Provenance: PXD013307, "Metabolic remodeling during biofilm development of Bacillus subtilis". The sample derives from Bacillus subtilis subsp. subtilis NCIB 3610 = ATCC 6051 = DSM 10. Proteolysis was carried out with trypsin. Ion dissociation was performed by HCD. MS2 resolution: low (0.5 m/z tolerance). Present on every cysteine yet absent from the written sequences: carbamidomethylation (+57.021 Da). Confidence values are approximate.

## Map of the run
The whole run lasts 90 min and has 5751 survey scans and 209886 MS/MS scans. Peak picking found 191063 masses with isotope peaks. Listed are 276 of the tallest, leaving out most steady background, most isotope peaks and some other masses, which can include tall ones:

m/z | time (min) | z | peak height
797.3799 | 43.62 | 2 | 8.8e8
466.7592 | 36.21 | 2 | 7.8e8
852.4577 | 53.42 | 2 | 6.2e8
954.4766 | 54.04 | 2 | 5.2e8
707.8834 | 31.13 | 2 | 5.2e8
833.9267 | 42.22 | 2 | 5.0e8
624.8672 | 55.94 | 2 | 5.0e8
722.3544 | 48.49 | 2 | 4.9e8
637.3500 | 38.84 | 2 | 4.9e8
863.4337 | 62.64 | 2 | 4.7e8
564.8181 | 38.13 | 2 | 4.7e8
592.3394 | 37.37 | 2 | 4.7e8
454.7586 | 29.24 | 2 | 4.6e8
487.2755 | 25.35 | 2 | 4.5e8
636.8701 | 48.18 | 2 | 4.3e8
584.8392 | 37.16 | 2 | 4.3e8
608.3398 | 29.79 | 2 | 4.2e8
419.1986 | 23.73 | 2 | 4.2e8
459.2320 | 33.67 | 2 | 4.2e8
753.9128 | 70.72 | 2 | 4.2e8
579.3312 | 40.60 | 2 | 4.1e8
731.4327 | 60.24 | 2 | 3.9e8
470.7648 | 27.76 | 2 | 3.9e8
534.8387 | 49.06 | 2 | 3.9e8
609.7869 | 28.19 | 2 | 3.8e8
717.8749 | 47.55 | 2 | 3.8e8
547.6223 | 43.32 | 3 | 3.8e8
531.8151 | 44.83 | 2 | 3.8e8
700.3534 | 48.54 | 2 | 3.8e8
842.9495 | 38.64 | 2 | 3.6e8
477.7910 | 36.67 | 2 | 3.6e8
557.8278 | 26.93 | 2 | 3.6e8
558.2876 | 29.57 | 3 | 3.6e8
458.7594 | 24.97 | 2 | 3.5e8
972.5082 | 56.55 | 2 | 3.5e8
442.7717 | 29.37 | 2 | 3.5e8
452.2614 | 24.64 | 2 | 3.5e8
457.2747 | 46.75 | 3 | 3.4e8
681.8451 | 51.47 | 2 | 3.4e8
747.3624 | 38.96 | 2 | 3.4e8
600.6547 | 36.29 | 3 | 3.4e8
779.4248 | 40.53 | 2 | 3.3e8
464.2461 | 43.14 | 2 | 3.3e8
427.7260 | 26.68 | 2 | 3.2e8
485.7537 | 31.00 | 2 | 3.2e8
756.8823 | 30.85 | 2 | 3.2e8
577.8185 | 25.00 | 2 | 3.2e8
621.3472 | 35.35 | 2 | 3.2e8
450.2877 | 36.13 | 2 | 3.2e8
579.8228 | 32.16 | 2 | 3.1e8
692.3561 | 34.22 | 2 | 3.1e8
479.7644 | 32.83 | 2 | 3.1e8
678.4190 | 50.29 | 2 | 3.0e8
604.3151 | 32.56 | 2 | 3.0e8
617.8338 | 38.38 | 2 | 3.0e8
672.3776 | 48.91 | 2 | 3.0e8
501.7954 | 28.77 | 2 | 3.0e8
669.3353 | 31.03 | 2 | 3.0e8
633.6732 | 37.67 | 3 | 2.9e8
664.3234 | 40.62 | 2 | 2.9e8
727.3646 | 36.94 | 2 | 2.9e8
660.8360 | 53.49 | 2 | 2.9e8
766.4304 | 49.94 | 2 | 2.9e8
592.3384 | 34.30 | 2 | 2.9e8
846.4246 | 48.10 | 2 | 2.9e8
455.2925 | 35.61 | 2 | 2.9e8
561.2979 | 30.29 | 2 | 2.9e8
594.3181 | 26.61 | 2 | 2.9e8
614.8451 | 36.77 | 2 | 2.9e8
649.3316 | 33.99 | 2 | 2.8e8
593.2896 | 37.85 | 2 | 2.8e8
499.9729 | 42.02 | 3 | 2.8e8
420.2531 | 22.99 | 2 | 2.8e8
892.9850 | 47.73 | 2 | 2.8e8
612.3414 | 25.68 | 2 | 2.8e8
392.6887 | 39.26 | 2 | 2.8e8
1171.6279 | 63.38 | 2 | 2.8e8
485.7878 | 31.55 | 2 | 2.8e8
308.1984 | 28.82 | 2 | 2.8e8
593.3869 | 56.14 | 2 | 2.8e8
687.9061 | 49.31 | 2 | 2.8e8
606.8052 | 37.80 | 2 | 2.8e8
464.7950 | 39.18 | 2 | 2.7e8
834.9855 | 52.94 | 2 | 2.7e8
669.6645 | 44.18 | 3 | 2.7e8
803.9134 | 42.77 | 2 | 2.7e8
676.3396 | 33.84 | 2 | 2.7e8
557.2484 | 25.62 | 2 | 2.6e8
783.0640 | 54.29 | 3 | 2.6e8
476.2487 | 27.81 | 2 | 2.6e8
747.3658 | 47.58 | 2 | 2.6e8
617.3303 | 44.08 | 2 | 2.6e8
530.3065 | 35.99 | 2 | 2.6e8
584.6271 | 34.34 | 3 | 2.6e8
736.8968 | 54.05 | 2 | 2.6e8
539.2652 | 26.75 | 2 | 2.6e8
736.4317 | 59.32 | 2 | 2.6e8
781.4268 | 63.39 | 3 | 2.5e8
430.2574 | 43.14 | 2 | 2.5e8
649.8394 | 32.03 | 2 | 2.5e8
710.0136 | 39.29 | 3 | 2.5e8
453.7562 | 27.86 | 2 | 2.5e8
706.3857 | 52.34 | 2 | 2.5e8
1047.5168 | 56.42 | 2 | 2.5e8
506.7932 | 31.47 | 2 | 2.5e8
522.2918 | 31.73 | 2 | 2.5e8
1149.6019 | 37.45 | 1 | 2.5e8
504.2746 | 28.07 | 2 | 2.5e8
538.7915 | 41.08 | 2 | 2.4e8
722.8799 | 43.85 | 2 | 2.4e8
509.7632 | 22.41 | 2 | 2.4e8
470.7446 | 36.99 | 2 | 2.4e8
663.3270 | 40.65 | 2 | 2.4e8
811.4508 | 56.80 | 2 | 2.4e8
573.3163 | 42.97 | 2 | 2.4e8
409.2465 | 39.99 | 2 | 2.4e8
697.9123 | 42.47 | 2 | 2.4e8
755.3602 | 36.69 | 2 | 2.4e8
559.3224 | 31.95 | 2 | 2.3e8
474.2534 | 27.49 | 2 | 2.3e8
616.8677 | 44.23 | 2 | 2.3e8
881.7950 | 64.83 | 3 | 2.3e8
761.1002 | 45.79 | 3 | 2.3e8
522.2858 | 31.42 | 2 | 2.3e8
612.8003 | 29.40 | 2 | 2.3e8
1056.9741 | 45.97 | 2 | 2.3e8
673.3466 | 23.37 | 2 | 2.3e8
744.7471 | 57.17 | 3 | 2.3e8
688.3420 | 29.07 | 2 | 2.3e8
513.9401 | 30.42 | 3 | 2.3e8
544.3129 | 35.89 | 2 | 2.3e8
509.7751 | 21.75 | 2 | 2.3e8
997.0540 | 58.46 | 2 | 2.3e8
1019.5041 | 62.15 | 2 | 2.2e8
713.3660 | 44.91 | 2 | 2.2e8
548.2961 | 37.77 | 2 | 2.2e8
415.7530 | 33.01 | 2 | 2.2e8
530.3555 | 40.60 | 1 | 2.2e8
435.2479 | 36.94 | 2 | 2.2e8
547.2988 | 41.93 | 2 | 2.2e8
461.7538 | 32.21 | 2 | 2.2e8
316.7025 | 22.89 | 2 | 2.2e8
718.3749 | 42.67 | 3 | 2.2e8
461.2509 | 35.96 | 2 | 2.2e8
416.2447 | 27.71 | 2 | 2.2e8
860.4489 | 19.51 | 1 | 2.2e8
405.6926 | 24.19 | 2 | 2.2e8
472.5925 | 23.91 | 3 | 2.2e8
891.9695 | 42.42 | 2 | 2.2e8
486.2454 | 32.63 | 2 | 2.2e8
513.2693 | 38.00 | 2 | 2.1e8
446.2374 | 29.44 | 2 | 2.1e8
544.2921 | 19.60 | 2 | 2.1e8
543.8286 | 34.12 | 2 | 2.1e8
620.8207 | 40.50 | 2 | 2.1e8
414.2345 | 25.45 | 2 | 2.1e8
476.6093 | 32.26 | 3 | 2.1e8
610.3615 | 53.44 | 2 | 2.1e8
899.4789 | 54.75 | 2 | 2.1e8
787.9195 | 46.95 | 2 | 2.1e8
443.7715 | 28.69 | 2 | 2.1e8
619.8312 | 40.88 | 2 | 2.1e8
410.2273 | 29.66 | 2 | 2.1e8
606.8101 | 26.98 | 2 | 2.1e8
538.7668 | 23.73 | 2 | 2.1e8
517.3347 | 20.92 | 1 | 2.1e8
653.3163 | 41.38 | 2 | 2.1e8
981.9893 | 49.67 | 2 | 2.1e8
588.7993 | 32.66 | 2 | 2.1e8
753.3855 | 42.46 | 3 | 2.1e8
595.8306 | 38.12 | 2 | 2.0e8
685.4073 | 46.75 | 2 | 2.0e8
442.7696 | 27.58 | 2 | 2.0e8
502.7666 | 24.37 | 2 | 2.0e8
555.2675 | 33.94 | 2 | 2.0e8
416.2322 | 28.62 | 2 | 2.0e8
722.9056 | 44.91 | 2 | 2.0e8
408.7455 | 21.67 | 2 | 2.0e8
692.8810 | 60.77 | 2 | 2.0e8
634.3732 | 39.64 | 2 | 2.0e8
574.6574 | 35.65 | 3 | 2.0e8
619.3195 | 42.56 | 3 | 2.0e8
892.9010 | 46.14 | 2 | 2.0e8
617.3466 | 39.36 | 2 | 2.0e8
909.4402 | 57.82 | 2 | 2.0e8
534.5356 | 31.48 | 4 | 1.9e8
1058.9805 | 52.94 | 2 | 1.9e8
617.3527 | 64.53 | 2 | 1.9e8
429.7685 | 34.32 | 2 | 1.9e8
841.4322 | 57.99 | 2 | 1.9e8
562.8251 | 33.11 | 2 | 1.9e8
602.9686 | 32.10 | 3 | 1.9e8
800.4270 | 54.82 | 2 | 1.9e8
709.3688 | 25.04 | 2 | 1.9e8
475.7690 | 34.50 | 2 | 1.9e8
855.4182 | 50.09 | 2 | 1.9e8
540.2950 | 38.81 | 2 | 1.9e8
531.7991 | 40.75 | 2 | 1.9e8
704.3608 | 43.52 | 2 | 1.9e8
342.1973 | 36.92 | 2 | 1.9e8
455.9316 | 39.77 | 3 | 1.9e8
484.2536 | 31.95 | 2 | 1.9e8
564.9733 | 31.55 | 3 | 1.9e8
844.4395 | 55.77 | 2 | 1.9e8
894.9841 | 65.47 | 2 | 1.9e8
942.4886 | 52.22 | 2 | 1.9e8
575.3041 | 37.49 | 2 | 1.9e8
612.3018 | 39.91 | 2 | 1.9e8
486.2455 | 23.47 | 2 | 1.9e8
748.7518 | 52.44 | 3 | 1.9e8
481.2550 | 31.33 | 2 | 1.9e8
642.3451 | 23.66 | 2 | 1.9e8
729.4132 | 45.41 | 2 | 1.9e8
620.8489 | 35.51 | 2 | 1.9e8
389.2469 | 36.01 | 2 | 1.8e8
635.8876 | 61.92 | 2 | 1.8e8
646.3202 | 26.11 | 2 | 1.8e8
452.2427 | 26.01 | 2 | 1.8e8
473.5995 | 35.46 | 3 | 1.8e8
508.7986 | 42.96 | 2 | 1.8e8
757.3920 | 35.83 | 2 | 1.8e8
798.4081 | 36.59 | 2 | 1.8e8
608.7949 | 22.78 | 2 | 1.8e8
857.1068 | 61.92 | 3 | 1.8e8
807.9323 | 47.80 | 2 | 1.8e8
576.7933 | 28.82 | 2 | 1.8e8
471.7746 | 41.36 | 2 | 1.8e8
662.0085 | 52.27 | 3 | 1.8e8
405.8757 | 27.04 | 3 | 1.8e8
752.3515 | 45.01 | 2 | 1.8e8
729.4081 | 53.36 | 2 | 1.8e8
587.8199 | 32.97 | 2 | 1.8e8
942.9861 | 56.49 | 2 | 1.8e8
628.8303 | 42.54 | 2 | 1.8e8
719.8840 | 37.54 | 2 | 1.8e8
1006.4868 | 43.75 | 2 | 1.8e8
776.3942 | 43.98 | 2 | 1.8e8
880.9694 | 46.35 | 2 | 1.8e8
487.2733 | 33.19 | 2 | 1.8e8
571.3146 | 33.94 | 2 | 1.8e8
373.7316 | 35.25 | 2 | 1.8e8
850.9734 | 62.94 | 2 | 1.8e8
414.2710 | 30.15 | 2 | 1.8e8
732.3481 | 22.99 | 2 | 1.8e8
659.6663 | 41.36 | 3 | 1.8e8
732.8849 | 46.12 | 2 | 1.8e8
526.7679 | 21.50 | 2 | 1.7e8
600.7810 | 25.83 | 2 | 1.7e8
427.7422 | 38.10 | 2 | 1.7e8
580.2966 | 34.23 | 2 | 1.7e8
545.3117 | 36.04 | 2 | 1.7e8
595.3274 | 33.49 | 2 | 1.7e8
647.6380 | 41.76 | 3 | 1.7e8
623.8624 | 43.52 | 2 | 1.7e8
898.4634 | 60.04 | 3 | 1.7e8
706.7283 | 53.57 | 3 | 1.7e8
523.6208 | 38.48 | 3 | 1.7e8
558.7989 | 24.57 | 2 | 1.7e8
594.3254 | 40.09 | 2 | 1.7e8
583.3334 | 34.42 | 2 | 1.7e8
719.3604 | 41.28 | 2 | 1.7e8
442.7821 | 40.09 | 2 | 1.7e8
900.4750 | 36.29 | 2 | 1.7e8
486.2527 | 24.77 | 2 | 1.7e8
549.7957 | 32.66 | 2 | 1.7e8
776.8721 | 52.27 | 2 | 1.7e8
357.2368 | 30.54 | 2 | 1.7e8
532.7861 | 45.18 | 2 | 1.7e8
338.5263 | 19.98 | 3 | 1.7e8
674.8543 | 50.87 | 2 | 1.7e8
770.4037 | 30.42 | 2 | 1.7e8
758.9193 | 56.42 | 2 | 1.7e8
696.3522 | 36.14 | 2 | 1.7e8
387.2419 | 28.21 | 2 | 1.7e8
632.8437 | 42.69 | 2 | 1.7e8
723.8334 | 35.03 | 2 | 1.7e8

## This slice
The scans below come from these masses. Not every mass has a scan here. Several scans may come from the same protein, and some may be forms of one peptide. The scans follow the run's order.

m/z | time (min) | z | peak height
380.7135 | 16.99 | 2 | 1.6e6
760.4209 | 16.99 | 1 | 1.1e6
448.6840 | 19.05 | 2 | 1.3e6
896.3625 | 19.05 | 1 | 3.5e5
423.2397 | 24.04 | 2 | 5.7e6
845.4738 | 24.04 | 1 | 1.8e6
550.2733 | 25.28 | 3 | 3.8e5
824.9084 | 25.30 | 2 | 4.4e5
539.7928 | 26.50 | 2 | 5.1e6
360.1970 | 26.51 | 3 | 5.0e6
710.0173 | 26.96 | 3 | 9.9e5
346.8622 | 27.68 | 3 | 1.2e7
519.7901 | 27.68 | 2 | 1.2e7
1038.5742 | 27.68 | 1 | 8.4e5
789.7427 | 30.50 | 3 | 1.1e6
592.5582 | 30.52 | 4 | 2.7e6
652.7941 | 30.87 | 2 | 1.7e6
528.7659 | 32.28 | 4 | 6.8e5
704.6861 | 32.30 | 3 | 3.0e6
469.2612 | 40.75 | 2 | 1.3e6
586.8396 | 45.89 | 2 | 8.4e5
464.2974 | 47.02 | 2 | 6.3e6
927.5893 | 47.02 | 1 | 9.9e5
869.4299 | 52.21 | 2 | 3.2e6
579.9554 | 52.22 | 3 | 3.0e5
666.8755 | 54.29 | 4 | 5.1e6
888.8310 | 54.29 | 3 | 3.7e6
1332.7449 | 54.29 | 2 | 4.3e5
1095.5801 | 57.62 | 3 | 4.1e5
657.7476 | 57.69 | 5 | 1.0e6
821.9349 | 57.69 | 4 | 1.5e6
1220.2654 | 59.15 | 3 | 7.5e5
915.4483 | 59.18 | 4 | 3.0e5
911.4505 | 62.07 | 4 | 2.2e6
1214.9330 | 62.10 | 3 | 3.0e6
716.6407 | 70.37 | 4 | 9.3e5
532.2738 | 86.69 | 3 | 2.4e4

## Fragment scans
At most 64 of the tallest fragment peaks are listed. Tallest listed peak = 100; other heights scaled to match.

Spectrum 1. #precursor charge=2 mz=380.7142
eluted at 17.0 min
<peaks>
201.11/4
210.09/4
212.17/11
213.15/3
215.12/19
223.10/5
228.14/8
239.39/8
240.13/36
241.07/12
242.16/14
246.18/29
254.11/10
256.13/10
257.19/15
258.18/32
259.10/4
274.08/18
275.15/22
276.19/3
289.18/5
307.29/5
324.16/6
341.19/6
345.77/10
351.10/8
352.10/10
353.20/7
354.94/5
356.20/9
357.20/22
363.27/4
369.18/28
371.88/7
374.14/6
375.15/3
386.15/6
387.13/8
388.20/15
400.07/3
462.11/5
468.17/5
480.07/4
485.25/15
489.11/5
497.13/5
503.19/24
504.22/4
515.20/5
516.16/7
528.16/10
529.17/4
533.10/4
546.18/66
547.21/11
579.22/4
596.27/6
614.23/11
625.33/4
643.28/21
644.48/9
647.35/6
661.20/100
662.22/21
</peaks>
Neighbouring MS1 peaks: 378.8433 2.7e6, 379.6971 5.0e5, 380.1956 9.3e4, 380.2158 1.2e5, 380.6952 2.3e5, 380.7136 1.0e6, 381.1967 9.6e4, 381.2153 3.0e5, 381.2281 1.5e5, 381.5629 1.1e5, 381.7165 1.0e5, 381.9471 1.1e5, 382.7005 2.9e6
What each peak is:
| m/z | ion |
|---|---|
| 215.12 | b2 |
| 254.11 | b3-H2O |
| 257.19 | y2-H2O |
| 258.18 | y2-NH3 |
| 275.15 | y2 |
| 388.20 | y3 |
| 468.17 | b5-H2O |
| 546.18 | y5 |
| 547.21 | y5 M+1 |
| 596.27 | b6-H2O |
| 614.23 | b6 |
| 643.28 | y6-H2O |
| 661.20 | y6 |
| 662.22 | y6 M+1 |
Candidate: VDGTLQK, very strong
From: 3-isopropylmalate dehydratase large subunit (leuC, P80858)

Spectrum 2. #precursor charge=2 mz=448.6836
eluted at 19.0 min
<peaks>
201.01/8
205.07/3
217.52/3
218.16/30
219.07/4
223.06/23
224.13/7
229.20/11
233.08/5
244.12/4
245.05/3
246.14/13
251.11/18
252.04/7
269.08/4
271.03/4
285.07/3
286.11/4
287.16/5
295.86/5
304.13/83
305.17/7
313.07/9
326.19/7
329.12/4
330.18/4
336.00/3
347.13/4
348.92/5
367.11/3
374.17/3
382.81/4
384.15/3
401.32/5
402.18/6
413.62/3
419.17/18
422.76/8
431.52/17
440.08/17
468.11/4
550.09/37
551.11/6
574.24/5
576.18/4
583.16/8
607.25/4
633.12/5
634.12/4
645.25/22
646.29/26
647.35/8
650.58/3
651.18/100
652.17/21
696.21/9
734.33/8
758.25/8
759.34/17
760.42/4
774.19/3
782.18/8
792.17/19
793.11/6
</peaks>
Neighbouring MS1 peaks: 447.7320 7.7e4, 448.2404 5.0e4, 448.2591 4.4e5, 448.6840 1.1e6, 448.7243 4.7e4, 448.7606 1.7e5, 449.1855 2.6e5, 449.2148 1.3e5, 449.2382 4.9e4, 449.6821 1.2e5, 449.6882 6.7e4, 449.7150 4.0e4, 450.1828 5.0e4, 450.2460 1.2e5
What each peak is:
| m/z | ion |
|---|---|
| 218.16 | a2 |
| 229.20 | b2-NH3 |
| 246.14 | b2 |
| 286.11 | y2-H2O |
| 287.16 | y2-NH3 |
| 304.13 | y2 |
| 329.12 | b3-H2O |
| 330.18 | b3-NH3 |
| 347.13 | b3 |
| 402.18 | y3-NH3 |
| 419.17 | y3 |
| 550.09 | y4 |
| 551.11 | y4 M+1 |
| 576.18 | b5-NH3 |
| 633.12 | y5-H2O |
| 651.18 | y5 |
| 652.17 | y5 M+1 |
| 782.18 | y6 |
Candidate: NMTMDER, very strong
From: 3-isopropylmalate dehydratase large subunit (leuC, P80858)

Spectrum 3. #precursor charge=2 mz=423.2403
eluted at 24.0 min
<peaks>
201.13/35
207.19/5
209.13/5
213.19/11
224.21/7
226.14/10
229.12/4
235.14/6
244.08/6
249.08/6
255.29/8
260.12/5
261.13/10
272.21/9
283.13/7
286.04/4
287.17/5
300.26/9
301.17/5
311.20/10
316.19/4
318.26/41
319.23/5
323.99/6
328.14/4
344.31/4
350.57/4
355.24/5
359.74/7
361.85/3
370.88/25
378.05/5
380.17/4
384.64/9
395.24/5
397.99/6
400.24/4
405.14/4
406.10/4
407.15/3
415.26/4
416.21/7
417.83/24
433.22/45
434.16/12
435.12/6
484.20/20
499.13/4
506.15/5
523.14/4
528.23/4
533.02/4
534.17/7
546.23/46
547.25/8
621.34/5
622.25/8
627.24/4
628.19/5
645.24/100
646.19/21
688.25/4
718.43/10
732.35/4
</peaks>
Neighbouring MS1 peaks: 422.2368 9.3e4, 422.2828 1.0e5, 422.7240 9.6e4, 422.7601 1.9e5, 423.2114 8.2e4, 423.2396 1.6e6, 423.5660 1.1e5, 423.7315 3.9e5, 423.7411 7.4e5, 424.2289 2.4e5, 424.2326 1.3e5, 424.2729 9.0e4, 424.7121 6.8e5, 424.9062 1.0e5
What each peak is:
| m/z | ion |
|---|---|
| 201.13 | b2 |
| 261.13 | y2 |
| 272.21 | a3 |
| 300.26 | b3 |
| 318.26 | y3 |
| 370.88 | y7-H2O^2 |
| 395.24 | b4-H2O |
| 416.21 | y4-NH3 |
| 433.22 | y4 |
| 434.16 | y4 M+1 |
| 546.23 | y5 |
| 547.25 | y5 M+1 |
| 645.24 | y6 |
| 646.19 | y6 M+1 |
Candidate: SIVLDGNK, very strong
From: 3-isopropylmalate dehydratase large subunit (leuC, P80858)

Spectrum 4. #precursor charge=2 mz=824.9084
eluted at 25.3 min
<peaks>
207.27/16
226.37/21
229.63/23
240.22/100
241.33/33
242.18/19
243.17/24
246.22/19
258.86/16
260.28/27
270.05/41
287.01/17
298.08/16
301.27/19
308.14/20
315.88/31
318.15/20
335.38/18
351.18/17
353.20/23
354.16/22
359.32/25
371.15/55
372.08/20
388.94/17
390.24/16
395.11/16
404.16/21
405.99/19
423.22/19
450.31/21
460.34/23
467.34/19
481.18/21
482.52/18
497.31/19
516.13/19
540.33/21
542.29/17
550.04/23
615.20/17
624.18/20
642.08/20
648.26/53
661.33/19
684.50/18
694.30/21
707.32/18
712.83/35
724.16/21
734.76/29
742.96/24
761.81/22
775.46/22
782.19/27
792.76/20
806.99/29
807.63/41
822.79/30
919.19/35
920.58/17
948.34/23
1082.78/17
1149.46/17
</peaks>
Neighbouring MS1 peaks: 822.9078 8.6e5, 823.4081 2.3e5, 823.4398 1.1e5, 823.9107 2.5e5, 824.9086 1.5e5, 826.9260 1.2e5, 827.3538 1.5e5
What each peak is:
| m/z | ion |
|---|---|
| 240.22 | b2-H2O |
| 243.17 | y2-NH3 |
| 260.28 | y2 |
| 353.20 | b3-H2O |
| 371.15 | b3 |
| 372.08 | b3 M+1 |
| 423.22 | y3 |
| 460.34 | y8^2 |
| 615.20 | b5 |
| 648.26 | y5 |
| 919.19 | y8 |
| 1149.46 | y10 |
Candidate: EKIEDDPSSPQYIK, very strong
From: Uncharacterized transcriptional regulatory protein YcbL (ycbL, P42244)

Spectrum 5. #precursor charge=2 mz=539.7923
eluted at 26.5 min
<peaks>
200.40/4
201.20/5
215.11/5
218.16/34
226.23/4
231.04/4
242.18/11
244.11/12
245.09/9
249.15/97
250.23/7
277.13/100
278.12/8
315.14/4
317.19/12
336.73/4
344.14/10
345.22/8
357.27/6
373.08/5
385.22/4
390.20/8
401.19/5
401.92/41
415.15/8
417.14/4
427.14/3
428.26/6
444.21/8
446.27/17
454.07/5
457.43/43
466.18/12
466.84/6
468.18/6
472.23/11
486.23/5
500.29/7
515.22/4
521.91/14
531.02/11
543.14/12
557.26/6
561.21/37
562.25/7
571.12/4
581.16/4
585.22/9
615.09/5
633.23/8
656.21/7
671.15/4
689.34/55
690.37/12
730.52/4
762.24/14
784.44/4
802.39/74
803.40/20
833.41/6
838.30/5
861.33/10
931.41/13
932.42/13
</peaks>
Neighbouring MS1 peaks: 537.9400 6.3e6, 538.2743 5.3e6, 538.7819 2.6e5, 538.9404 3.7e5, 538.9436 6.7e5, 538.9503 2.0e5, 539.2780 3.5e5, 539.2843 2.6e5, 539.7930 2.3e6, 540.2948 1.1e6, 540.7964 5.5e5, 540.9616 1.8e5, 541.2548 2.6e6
What each peak is:
| m/z | ion |
|---|---|
| 218.16 | y2 |
| 249.15 | a2 |
| 277.13 | b2 |
| 317.19 | y3 |
| 390.20 | b3 |
| 401.92 | y7^2 |
| 428.26 | y4-H2O |
| 446.27 | y4 |
| 466.18 | y8^2 |
| 500.29 | b4-H2O |
| 531.02 | precursor-H2O^2 |
| 543.14 | y5-H2O |
| 561.21 | y5 |
| 562.25 | y5 M+1 |
| 633.23 | b5 |
| 689.34 | y6 |
| 690.37 | y6 M+1 |
| 762.24 | b6 |
| 784.44 | y7-H2O |
| 802.39 | y7 |
| 803.40 | y7 M+1 |
| 833.41 | a7 |
| 861.33 | b7 |
| 931.41 | y8 |
Candidate: FEIKDEVAK, very strong
From: 3-isopropylmalate dehydratase large subunit (leuC, P80858)

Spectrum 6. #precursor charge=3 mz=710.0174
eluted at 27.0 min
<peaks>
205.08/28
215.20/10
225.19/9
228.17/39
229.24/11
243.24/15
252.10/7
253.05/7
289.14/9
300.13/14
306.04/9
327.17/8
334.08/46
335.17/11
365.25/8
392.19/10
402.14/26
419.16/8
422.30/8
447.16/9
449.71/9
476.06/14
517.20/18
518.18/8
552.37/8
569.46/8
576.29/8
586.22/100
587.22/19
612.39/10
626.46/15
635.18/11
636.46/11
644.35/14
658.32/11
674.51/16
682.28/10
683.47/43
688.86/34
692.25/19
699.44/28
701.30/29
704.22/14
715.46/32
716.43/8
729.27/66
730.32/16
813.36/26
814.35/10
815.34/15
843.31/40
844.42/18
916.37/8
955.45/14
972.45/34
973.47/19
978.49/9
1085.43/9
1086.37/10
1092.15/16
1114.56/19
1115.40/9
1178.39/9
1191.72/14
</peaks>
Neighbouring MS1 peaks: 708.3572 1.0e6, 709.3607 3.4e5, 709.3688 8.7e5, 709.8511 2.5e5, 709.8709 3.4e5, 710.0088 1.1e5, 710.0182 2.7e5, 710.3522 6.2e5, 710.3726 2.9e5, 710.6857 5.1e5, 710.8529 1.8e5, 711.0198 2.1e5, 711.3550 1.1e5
What each peak is:
| m/z | ion |
|---|---|
| 289.14 | y2 |
| 586.22 | y5 |
| 587.22 | y5 M+1 |
| 658.32 | b11^2 |
| 682.28 | y6-NH3 |
| 699.44 | y6 |
| 704.22 | precursor-H2O^3 |
| 715.46 | b12^2 |
| 813.36 | y7 |
| 814.35 | y7 M+1 |
| 815.34 | b7 |
| 916.37 | b8 |
| 1178.39 | b10 |
Candidate: RPQNTFATM(+15.99)DHNIPTVNR, strong
From: 3-isopropylmalate dehydratase large subunit (leuC, P80858)

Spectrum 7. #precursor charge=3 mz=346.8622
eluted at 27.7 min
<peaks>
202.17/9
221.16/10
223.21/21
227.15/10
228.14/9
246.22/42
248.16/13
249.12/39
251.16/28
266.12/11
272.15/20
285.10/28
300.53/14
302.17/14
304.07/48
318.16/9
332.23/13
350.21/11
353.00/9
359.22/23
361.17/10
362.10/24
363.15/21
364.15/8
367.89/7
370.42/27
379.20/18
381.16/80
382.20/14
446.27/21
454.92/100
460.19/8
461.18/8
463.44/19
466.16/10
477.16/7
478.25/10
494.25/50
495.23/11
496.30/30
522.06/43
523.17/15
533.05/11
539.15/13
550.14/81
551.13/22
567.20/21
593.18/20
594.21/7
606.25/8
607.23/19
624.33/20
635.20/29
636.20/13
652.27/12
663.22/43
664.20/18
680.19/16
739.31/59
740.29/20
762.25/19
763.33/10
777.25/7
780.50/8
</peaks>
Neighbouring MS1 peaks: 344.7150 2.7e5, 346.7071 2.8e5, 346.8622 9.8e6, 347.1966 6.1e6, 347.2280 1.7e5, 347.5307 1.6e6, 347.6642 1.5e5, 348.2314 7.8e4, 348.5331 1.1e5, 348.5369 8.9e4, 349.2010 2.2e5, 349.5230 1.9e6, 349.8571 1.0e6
What each peak is:
| m/z | ion |
|---|---|
| 246.22 | y2 |
| 249.12 | y4^2 |
| 272.15 | a2 or b4^2 |
| 359.22 | y3 |
| 370.42 | y6^2 |
| 463.44 | y7^2 |
| 496.30 | y4 |
| 624.33 | y5 |
| 680.19 | b5 |
| 739.31 | y6 |
| 740.29 | y6 M+1 |
Candidate: IWDQHIVK, very strong
From: 3-isopropylmalate dehydratase large subunit (leuC, P80858)

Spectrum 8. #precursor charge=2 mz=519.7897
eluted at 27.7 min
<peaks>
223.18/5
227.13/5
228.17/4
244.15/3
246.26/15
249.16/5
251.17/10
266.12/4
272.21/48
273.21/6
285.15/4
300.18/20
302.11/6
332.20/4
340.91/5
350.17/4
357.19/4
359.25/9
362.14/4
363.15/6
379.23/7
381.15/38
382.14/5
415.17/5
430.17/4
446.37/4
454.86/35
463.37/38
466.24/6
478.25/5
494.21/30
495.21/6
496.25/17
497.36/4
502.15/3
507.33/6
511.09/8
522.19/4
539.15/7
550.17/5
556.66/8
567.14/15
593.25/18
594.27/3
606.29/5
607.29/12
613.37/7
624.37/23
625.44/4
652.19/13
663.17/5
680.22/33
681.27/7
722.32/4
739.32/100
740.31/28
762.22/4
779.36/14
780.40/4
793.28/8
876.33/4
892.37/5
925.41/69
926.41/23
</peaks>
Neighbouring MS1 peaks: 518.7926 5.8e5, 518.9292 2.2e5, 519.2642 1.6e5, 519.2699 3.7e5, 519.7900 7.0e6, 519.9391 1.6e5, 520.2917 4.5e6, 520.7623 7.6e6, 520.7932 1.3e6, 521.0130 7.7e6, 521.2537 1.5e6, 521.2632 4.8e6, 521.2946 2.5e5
Same neutral mass as scan 7, in a different charge state and at about the same time. Shared peaks include scan 7's b5, y2, y3, y4, y5, y6 and y7^2.
What each peak is:
| m/z | ion |
|---|---|
| 246.26 | y2 |
| 272.21 | a2 |
| 300.18 | b2 |
| 359.25 | y3 |
| 415.17 | b3 |
| 463.37 | y7^2 |
| 478.25 | y4-H2O |
| 496.25 | y4 |
| 497.36 | y4 M+1 |
| 606.29 | y5-H2O |
| 607.29 | y5-NH3 |
| 624.37 | y5 |
| 625.44 | y5 M+1 |
| 663.17 | b5-NH3 |
| 680.22 | b5 |
| 681.27 | b5 M+1 |
| 722.32 | y6-NH3 |
| 739.32 | y6 |
| 740.31 | y6 M+1 |
| 793.28 | b6 |
| 892.37 | b7 |
| 925.41 | y7 |
| 926.41 | y7 M+1 |
Candidate: IWDQHIVK, very strong
From: 3-isopropylmalate dehydratase large subunit (leuC, P80858)

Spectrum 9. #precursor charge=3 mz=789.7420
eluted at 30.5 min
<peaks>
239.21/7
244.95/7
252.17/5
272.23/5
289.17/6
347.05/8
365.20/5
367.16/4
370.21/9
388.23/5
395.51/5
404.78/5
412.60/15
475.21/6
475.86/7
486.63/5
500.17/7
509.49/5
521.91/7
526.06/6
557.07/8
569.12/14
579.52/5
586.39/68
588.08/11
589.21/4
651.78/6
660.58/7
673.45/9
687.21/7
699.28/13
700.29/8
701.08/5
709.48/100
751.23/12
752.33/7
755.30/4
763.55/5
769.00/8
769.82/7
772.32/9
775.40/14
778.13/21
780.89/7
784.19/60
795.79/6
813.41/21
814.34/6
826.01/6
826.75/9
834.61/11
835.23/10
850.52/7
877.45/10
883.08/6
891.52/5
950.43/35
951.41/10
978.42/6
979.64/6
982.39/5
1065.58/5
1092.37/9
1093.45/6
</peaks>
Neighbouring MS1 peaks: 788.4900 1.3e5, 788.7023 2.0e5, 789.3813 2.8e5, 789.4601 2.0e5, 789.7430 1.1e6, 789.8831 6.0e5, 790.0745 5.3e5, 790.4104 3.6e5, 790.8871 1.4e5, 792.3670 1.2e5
Against scan 6, this peptide measures about 239.17 Da heavier. Shared peaks include scan 6's y2, y6 and y7. Shifted by that mass, divided by the ion's charge: that scan's b11^2 to 778.13 (b13^2 here).
What each peak is:
| m/z | ion |
|---|---|
| 289.17 | y2 |
| 370.21 | y3-H2O |
| 388.23 | y3 |
| 557.07 | b14^3 |
| 569.12 | y5-NH3 |
| 586.39 | y5 or b10^2 |
| 651.78 | b11^2 |
| 699.28 | y6 |
| 709.48 | b12^2 |
| 751.23 | b6 |
| 752.33 | b6 M+1 |
| 769.00 | b13-H2O^2 |
| 778.13 | b13^2 |
| 813.41 | y7 |
| 814.34 | y7 M+1 |
| 835.23 | b14^2 or b7-NH3 |
| 891.52 | b15^2 |
| 950.43 | y8 |
| 951.41 | y8 M+1 |
| 978.42 | y17^2 |
| 1065.58 | y9 |
Candidate: VRRPQNTFATMDHNIPTVNR, very strong
From: 3-isopropylmalate dehydratase large subunit (leuC, P80858)

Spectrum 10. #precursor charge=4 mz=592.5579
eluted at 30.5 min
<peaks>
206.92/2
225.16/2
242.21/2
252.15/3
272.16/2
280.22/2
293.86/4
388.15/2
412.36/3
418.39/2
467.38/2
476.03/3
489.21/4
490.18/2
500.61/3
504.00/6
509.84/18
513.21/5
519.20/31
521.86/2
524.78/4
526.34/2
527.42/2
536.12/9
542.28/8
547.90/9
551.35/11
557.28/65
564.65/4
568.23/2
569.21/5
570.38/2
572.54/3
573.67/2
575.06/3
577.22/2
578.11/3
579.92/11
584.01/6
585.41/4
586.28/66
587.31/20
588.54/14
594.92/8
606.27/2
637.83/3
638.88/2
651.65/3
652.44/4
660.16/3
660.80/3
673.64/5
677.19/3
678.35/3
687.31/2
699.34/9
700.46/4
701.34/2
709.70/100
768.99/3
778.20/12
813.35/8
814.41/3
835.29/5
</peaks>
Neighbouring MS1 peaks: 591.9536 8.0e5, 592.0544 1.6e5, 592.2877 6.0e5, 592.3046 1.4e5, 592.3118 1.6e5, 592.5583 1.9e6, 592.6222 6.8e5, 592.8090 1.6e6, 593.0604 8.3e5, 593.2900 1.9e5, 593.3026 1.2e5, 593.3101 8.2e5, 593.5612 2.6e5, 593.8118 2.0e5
The same neutral mass as scan 9, at another charge and at about the same time. The peaks in common include that scan's b12^2, b13^2, b14^3, y6 and y7.
What each peak is:
| m/z | ion |
|---|---|
| 412.36 | b3 |
| 489.21 | y4 |
| 490.18 | y4 M+1 |
| 519.20 | b13^3 |
| 536.12 | b9^2 |
| 557.28 | b14^3 |
| 568.23 | y5-H2O |
| 586.28 | y5 |
| 587.31 | y5 M+1 |
| 594.92 | b15^3 |
| 699.34 | y6 |
| 700.46 | y6 M+1 |
| 709.70 | b12^2 |
| 778.20 | b13^2 |
| 813.35 | y7 |
| 814.41 | y7 M+1 |
Candidate: VRRPQNTFATMDHNIPTVNR, very strong
From: 3-isopropylmalate dehydratase large subunit (leuC, P80858)

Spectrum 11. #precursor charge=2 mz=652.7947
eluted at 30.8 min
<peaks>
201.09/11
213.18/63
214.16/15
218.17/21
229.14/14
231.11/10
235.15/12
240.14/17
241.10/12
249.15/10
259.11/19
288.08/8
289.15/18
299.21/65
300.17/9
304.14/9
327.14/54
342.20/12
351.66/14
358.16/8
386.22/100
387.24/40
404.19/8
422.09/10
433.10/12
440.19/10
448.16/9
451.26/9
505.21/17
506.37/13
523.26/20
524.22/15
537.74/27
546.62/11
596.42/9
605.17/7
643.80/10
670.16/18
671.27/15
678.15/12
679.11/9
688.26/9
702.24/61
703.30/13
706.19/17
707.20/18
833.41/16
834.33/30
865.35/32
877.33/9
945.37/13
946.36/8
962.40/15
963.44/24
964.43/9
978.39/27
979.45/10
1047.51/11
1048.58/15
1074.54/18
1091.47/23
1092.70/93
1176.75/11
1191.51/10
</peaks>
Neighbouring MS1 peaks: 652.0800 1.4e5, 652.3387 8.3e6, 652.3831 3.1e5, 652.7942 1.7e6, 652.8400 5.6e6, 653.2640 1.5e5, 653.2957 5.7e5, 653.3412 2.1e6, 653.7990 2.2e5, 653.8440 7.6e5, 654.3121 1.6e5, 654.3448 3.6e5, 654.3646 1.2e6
What each peak is:
| m/z | ion |
|---|---|
| 299.21 | a2 |
| 304.14 | y2 |
| 327.14 | b2 |
| 351.66 | y6^2 |
| 422.09 | b3-H2O |
| 433.10 | y3 |
| 440.19 | b3 |
| 605.17 | y5 |
| 643.80 | precursor-H2O^2 |
| 702.24 | y6 |
| 703.30 | y6 M+1 |
| 865.35 | y7 |
| 978.39 | y8 |
| 979.45 | y8 M+1 |
Candidate: YYIYPGDEER, very strong
From: Uncharacterized protein YfmQ (yfmQ, O06475)

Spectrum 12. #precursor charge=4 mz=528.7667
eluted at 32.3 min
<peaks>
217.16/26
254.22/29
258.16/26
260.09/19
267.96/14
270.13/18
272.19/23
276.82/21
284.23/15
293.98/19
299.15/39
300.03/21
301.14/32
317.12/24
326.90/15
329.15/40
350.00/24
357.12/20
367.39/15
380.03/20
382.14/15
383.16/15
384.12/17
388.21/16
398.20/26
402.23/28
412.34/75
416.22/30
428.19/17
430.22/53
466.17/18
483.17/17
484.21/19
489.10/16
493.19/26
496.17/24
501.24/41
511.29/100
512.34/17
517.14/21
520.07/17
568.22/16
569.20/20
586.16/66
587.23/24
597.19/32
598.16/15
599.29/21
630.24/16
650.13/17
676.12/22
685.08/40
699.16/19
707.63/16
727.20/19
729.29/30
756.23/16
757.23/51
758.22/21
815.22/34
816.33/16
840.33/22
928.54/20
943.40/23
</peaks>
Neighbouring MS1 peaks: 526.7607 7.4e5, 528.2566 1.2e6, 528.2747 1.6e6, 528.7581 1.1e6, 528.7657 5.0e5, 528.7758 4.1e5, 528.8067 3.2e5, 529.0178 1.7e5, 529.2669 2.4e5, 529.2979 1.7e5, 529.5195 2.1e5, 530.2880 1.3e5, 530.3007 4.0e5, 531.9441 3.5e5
Against scan 6, the neutral mass is about 15.99 Da lighter. Recurring here: scan 6's b7 and y5. Shifted by that mass, divided by the ion's charge: scan 6's b11^2 to 650.13.
What each peak is:
| m/z | ion |
|---|---|
| 254.22 | b2 |
| 299.15 | b5^2 |
| 382.14 | b3 |
| 388.21 | y3 |
| 489.10 | y4 |
| 496.17 | b4 |
| 568.22 | y5-H2O |
| 569.20 | y5-NH3 or a5 |
| 586.16 | y5 |
| 587.23 | y5 M+1 |
| 597.19 | b5 |
| 598.16 | b5 M+1 |
| 650.13 | b11^2 |
| 685.08 | y12^2 |
| 815.22 | b7 |
| 816.33 | b7 M+1 |
Candidate: RPQNTFATMDHNIPTVNR, very strong
From: 3-isopropylmalate dehydratase large subunit (leuC, P80858)

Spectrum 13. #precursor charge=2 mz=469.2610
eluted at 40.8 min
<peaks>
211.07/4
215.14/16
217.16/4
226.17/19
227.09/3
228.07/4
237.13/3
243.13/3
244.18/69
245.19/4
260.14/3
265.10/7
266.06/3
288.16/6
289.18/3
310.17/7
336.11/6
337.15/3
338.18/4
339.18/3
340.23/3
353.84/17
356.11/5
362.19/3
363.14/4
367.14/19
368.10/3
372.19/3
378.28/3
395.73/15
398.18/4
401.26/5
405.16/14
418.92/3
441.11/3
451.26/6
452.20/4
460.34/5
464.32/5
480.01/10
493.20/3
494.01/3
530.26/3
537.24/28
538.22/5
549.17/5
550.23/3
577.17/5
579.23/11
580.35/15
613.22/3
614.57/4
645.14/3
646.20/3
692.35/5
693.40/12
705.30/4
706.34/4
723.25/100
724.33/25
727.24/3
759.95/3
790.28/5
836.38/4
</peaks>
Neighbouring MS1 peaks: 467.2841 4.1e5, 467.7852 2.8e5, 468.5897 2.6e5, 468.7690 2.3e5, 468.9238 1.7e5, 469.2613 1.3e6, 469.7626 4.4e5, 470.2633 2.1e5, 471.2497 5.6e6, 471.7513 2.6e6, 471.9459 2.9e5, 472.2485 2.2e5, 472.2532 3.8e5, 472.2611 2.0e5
What each peak is:
| m/z | ion |
|---|---|
| 215.14 | b2 |
| 310.17 | y2 |
| 367.14 | y3 |
| 368.10 | y3 M+1 |
| 401.26 | b3 |
| 537.24 | y5 |
| 538.22 | y5 M+1 |
| 706.34 | y6-NH3 |
| 723.25 | y6 |
| 724.33 | y6 M+1 |
| 836.38 | y7 |
Candidate: TLWGIGYK, very strong
From: Uncharacterized transcriptional regulatory protein YcbL (ycbL, P42244)

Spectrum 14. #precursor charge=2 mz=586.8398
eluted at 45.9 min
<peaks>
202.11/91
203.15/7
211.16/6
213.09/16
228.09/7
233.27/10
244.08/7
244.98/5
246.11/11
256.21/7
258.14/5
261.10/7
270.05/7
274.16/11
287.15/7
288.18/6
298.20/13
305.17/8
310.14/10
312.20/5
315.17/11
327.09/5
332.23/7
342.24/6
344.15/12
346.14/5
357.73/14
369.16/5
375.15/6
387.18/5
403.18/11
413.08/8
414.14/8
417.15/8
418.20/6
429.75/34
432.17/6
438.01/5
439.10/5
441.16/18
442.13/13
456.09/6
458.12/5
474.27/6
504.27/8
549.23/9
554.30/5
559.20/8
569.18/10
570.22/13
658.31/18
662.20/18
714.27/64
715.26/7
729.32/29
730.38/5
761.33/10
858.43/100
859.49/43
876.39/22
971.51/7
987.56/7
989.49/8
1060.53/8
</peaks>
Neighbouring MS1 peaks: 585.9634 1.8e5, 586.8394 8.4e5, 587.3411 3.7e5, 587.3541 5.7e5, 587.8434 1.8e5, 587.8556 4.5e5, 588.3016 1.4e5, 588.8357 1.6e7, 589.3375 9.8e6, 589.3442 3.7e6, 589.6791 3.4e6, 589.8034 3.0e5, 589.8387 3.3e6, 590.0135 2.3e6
What each peak is:
| m/z | ion |
|---|---|
| 202.11 | b2 |
| 298.20 | b3-NH3 |
| 305.17 | y3 |
| 315.17 | b3 |
| 429.75 | y8^2 |
| 549.23 | y5 |
| 662.20 | y6 |
| 761.33 | y7 |
| 858.43 | y8 |
| 859.49 | y8 M+1 |
| 971.51 | y9 |
Candidate: SNIPVLMISAK, very strong
From: Uncharacterized transcriptional regulatory protein YcbL (ycbL, P42244)

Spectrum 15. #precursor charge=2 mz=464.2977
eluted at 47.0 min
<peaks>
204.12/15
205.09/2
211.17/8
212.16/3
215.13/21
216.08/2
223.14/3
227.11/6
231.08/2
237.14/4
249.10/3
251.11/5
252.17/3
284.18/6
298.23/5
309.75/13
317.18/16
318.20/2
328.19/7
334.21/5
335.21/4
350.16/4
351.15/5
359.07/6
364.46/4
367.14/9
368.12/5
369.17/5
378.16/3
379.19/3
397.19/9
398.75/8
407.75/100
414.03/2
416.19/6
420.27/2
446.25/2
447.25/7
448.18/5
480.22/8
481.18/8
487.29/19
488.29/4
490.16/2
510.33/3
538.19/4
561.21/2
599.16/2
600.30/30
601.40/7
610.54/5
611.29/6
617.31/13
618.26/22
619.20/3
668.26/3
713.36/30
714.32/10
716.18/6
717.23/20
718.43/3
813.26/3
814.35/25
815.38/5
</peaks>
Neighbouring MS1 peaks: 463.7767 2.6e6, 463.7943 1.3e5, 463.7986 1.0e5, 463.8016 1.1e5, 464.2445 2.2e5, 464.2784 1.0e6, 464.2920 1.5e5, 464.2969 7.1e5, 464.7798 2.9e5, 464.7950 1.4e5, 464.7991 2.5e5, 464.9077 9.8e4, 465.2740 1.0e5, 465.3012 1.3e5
What each peak is:
| m/z | ion |
|---|---|
| 204.12 | y2 |
| 215.13 | b2 |
| 317.18 | y3 |
| 328.19 | b3 |
| 416.19 | y4 |
| 487.29 | y5 |
| 488.29 | y5 M+1 |
| 600.30 | y6 |
| 601.40 | y6 M+1 |
| 611.29 | b6 |
| 713.36 | y7 |
| 714.32 | y7 M+1 |
Candidate: DVILAVIGK, very strong
From: 3-isopropylmalate dehydratase large subunit (leuC, P80858)

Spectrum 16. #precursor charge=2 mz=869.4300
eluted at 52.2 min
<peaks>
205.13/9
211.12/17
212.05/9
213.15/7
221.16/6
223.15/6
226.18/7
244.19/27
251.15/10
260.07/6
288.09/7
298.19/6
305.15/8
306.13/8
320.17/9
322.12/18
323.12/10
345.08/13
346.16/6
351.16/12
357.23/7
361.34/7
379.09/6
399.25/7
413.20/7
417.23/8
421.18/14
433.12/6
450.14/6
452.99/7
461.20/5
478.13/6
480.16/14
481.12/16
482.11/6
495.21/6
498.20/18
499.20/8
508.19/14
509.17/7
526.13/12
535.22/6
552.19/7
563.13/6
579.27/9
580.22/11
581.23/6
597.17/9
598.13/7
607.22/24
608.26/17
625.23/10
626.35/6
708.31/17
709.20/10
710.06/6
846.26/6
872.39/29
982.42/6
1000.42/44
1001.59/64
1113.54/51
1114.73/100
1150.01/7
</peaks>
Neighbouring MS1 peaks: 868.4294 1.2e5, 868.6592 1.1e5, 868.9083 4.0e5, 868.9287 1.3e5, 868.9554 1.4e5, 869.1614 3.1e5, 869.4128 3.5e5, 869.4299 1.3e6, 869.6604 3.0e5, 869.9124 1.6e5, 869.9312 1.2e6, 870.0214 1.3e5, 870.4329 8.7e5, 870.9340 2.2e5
What each peak is:
| m/z | ion |
|---|---|
| 205.13 | b2 |
| 288.09 | b3-H2O |
| 305.15 | y2-NH3 |
| 306.13 | b3 |
| 322.12 | y2 |
| 345.08 | b4-H2O |
| 421.18 | y3 |
| 498.20 | a5 |
| 508.19 | b5-H2O |
| 526.13 | b5 |
| 597.17 | a6 |
| 607.22 | y5 or b6-H2O |
| 625.23 | b6 |
| 708.31 | y6 |
| 982.42 | y8-H2O |
| 1000.42 | y8 |
| 1113.54 | y9 |
Candidate: FGTGYVIEYTGEVFR, very strong
From: 3-isopropylmalate dehydratase large subunit (leuC, P80858)

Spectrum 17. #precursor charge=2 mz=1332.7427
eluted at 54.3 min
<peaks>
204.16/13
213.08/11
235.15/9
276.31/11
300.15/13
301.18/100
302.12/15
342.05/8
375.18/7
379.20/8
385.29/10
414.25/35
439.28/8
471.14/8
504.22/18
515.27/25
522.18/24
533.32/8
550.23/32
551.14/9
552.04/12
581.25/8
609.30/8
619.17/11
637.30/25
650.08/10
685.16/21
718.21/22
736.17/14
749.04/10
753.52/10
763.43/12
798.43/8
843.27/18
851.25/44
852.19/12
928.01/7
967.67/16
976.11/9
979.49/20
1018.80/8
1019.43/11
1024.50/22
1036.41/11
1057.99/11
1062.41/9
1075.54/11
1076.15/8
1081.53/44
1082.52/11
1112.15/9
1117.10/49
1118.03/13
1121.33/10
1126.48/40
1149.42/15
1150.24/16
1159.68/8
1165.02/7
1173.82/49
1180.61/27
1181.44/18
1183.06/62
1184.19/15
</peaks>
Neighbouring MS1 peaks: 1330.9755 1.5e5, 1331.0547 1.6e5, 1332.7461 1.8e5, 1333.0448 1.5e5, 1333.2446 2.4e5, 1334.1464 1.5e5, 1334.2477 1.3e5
What each peak is:
| m/z | ion |
|---|---|
| 204.16 | y2 |
| 300.15 | b3 |
| 301.18 | y3 |
| 414.25 | y4 |
| 515.27 | y5 |
| 522.18 | a5 |
| 550.23 | b5 |
| 551.14 | b5 M+1 |
| 609.30 | a6 |
| 619.17 | b6-H2O |
| 637.30 | b6 |
| 798.43 | y8 |
| 851.25 | b8 |
| 852.19 | b8 M+1 |
| 979.49 | b9 |
| 1019.43 | b10-NH3 |
| 1024.50 | y10 |
| 1036.41 | b10 |
| 1057.99 | y21^2 |
| 1075.54 | b21^2 |
| 1081.53 | y11 |
| 1082.52 | y11 M+1 |
| 1126.48 | y22^2 |
| 1149.42 | b11 |
| 1180.61 | y12 |
| 1181.44 | y12 M+1 |
| 1183.06 | y23^2 |
Candidate: LADLHSVDQGIVHVVGPELGLTLPGK, very strong
From: 3-isopropylmalate dehydratase large subunit (leuC, P80858)

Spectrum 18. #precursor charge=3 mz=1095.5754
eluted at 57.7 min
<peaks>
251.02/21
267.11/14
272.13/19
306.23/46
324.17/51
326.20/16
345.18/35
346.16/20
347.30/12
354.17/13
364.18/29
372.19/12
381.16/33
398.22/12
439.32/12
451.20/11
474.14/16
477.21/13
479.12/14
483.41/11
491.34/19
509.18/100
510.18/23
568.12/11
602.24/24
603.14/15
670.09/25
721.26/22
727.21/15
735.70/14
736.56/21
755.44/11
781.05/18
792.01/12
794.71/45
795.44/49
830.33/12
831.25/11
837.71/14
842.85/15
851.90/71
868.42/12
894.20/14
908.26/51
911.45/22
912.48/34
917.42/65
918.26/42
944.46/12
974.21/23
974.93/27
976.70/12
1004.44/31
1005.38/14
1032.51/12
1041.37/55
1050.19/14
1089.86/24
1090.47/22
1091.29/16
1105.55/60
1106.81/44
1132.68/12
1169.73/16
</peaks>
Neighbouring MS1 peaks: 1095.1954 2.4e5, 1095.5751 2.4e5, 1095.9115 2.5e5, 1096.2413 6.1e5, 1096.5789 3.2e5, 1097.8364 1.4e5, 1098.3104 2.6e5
What each peak is:
| m/z | ion |
|---|---|
| 324.17 | b3 |
| 345.18 | y3 |
| 381.16 | b4 |
| 474.14 | y4 |
| 509.18 | b5 |
| 510.18 | b5 M+1 |
| 670.09 | b12^2 |
| 721.26 | b7 |
| 794.71 | b14^2 |
| 851.90 | b15^2 |
| 908.26 | b16^2 |
| 917.42 | y8 |
| 918.26 | y8 M+1 |
| 974.21 | y17^2 |
| 976.70 | b17^2 |
| 1004.44 | y9 |
| 1005.38 | y9 M+1 |
| 1041.37 | b18^2 |
| 1089.86 | precursor-H2O^3 |
| 1090.47 | b19^2 |
| 1105.55 | y10 |
| 1169.73 | y20^2 |
Candidate: HGEGKPDLLYIDLHLIHEVTSPQAFEGLR, very strong
From: 3-isopropylmalate dehydratase large subunit (leuC, P80858)

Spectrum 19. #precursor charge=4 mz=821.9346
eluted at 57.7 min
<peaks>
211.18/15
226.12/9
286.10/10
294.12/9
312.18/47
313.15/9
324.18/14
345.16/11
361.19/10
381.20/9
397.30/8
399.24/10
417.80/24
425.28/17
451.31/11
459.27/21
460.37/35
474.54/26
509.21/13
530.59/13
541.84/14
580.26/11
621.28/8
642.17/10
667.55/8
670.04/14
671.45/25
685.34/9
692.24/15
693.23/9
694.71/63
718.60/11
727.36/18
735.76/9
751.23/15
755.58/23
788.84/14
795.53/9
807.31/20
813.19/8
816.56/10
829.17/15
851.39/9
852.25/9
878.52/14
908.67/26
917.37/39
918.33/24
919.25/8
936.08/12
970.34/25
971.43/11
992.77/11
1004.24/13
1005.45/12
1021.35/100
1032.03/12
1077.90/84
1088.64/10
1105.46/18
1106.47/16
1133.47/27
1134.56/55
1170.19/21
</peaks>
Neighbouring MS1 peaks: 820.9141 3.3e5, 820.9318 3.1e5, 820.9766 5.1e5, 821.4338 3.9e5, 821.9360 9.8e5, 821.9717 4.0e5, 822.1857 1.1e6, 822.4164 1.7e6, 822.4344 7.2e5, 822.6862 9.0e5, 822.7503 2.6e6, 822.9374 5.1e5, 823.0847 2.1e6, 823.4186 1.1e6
The same neutral mass as scan 18, at another charge and at about the same time. The peaks in common include scan 18's b3, b4, b5, b12^2, y3, y8, y9 and y10.
What each peak is:
| m/z | ion |
|---|---|
| 324.18 | b3 |
| 345.16 | y3 |
| 361.19 | b7^2 |
| 381.20 | b4 |
| 417.80 | b8^2 |
| 459.27 | y8^2 |
| 509.21 | b5 |
| 621.28 | y5 |
| 670.04 | b12^2 |
| 692.24 | y6 |
| 694.71 | b18^3 |
| 851.39 | b15^2 |
| 917.37 | y8 |
| 918.33 | y8 M+1 |
| 1004.24 | y9 |
| 1105.46 | y10 |
| 1106.47 | y10 M+1 |
Candidate: HGEGKPDLLYIDLHLIHEVTSPQAFEGLR, very strong
From: 3-isopropylmalate dehydratase large subunit (leuC, P80858)

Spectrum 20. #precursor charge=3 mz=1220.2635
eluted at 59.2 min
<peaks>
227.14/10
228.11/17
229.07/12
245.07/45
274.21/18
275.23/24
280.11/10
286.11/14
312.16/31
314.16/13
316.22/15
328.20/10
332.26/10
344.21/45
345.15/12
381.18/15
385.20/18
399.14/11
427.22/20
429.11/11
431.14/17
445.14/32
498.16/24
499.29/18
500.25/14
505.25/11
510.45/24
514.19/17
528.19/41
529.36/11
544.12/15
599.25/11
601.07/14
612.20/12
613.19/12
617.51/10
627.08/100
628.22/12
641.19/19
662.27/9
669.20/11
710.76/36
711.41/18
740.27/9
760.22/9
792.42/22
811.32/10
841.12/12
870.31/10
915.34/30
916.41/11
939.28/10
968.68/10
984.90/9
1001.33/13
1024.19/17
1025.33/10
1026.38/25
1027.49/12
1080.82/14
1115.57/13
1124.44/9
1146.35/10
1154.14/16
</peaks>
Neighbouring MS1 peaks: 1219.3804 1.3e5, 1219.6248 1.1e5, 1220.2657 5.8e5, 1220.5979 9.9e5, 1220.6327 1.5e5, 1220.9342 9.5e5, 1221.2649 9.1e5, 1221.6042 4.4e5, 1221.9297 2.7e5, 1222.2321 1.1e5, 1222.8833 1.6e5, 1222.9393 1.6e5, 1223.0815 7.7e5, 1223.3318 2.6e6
What each peak is:
| m/z | ion |
|---|---|
| 275.23 | y2 |
| 280.11 | b3-H2O |
| 427.22 | b4-H2O |
| 445.14 | b4 |
| 505.25 | y4 |
| 544.12 | b5 |
| 627.08 | y11^2 |
| 710.76 | y13^2 |
| 792.42 | y7 |
| 870.31 | b8-H2O |
| 939.28 | y8 |
| 1001.33 | b9 |
| 1024.19 | y19^2 |
| 1026.38 | y9 |
| 1027.49 | y9 M+1 |
| 1080.82 | y20^2 |
| 1115.57 | b10 |
Candidate: ISPM(+15.99)VTWGINPGMVLPVDSEVPAPESFSAEDDKK, strong
From: 3-isopropylmalate dehydratase large subunit (leuC, P80858)

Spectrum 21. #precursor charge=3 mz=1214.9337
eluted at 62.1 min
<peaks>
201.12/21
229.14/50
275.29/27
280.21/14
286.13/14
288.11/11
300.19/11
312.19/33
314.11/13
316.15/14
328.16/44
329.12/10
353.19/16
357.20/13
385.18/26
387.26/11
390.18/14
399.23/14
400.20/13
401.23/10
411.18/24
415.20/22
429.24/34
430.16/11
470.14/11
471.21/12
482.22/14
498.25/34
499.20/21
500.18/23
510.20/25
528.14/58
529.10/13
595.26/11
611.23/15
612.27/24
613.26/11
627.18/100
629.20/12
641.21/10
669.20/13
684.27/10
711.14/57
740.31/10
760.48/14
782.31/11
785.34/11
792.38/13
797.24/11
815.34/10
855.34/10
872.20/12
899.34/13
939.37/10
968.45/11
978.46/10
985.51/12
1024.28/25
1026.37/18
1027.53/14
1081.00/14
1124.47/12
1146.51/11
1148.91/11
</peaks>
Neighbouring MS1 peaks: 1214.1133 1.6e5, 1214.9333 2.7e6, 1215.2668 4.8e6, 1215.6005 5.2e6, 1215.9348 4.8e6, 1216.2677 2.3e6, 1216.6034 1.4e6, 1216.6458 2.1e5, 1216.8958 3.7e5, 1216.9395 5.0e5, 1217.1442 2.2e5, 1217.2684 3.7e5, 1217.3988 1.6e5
Compared with scan 20, this peptide measures about 15.99 Da lighter. Shared peaks include scan 20's y2, y7, y8, y9, y13^2, y19^2 and y20^2. Moved by the same mass: that scan's b4 to 429.24, b5 to 528.14, b9 to 985.51.
What each peak is:
| m/z | ion |
|---|---|
| 201.12 | b2 |
| 275.29 | y2 |
| 280.21 | b3-H2O |
| 353.19 | y6^2 |
| 390.18 | y3 |
| 411.18 | b4-H2O |
| 429.24 | b4 |
| 430.16 | b4 M+1 |
| 510.20 | b5-H2O |
| 528.14 | b5 |
| 529.10 | b5 M+1 |
| 611.23 | b6-H2O |
| 627.18 | y11^2 or b12^2 |
| 629.20 | b6 |
| 711.14 | y13^2 |
| 760.48 | y14^2 |
| 792.38 | y7 |
| 815.34 | b7 |
| 939.37 | y8 |
| 985.51 | b9 |
| 1024.28 | y19^2 |
| 1026.37 | y9 |
| 1027.53 | y9 M+1 |
| 1081.00 | y20^2 |
Candidate: ISPMVTWGINPGMVLPVDSEVPAPESFSAEDDKK, very strong
From: 3-isopropylmalate dehydratase large subunit (leuC, P80858)

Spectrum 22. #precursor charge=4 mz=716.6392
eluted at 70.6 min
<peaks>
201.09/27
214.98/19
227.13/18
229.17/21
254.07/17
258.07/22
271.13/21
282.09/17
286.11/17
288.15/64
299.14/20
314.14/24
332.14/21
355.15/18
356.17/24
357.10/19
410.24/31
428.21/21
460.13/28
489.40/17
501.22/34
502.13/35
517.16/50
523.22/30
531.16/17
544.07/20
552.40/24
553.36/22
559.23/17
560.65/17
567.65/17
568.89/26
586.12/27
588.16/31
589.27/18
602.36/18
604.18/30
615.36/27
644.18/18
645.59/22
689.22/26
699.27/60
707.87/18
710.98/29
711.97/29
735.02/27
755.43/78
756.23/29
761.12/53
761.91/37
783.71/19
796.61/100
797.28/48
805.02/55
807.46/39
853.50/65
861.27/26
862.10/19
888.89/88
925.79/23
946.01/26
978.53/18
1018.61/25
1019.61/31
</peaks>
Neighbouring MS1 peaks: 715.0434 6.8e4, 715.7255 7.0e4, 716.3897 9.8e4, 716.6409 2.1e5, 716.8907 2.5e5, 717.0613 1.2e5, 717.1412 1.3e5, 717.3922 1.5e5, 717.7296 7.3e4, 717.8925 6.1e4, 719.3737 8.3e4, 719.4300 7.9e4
What each peak is: no assignments
Candidate: no confident match

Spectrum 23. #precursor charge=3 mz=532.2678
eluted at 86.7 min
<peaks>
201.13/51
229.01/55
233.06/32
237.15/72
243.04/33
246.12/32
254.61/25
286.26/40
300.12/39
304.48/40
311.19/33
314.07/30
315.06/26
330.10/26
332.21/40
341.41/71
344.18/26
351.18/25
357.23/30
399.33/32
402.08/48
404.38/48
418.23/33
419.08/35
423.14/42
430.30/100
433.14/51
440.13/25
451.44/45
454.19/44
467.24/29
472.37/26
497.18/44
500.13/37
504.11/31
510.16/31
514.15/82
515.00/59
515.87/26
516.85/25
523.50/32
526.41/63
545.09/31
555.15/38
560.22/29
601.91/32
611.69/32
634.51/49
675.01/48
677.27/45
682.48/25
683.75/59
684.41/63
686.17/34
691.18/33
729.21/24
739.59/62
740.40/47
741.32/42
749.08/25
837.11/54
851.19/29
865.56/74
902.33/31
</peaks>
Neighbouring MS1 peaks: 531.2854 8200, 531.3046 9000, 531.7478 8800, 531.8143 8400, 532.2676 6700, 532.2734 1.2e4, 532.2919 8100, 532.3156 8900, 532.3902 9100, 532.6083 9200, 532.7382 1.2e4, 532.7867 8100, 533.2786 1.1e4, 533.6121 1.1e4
What each peak is: no assignments
Candidate: unidentified

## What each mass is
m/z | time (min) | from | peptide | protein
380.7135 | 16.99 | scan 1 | VDGTLQK | leuC
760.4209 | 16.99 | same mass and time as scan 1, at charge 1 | VDGTLQK | leuC
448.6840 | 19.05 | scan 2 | NMTMDER | leuC
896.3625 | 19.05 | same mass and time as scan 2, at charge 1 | NMTMDER | leuC
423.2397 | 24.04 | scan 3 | SIVLDGNK | leuC
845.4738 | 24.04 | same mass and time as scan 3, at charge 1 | SIVLDGNK | leuC
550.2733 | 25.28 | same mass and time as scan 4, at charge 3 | EKIEDDPSSPQYIK | ycbL
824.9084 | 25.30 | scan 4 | EKIEDDPSSPQYIK | ycbL
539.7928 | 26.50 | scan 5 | FEIKDEVAK | leuC
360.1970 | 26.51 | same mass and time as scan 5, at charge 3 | FEIKDEVAK | leuC
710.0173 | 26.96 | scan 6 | RPQNTFATM(+15.99)DHNIPTVNR | leuC
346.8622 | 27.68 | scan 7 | IWDQHIVK | leuC
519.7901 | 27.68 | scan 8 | IWDQHIVK | leuC
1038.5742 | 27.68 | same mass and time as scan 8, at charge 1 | IWDQHIVK | leuC
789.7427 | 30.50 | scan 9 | VRRPQNTFATMDHNIPTVNR | leuC
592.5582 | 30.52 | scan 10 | VRRPQNTFATMDHNIPTVNR | leuC
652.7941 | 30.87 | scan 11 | YYIYPGDEER | yfmQ
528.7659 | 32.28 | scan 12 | RPQNTFATMDHNIPTVNR | leuC
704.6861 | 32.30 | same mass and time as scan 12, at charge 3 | RPQNTFATMDHNIPTVNR | leuC
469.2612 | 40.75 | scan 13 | TLWGIGYK | ycbL
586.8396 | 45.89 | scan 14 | SNIPVLMISAK | ycbL
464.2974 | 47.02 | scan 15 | DVILAVIGK | leuC
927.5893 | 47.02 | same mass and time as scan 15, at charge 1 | DVILAVIGK | leuC
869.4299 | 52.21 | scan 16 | FGTGYVIEYTGEVFR | leuC
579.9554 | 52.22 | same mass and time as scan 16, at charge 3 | FGTGYVIEYTGEVFR | leuC
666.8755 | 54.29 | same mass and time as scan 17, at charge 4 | LADLHSVDQGIVHVVGPELGLTLPGK | leuC
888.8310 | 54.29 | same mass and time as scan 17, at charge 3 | LADLHSVDQGIVHVVGPELGLTLPGK | leuC
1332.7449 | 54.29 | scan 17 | LADLHSVDQGIVHVVGPELGLTLPGK | leuC
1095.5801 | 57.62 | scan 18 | HGEGKPDLLYIDLHLIHEVTSPQAFEGLR | leuC
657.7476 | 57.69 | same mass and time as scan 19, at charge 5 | HGEGKPDLLYIDLHLIHEVTSPQAFEGLR | leuC
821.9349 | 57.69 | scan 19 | HGEGKPDLLYIDLHLIHEVTSPQAFEGLR | leuC
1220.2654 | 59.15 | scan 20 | ISPM(+15.99)VTWGINPGMVLPVDSEVPAPESFSAEDDKK | leuC
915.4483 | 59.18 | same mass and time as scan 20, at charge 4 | ISPM(+15.99)VTWGINPGMVLPVDSEVPAPESFSAEDDKK | leuC
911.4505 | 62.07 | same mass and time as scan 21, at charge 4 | ISPMVTWGINPGMVLPVDSEVPAPESFSAEDDKK | leuC
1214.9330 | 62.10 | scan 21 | ISPMVTWGINPGMVLPVDSEVPAPESFSAEDDKK | leuC
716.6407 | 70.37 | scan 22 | unlabelled | -
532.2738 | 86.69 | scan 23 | unlabelled | -

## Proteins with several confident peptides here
- Scans 1, 2, 3, 5, 6, 7, 8, 9, 10, 12, 15, 16, 17, 18, 19, 20 and 21: 12 peptides of 3-isopropylmalate dehydratase large subunit (leuC, P80858). These scans cover residues 10-46, 52-80, 97-122, 170-176, 182-190, 195-216 and 276-317 of its 472 residues.
- Scans 4, 13 and 14: 3 peptides of Uncharacterized transcriptional regulatory protein YcbL (ycbL, P42244). These scans cover residues 67-77 and 201-222 of its 226 residues.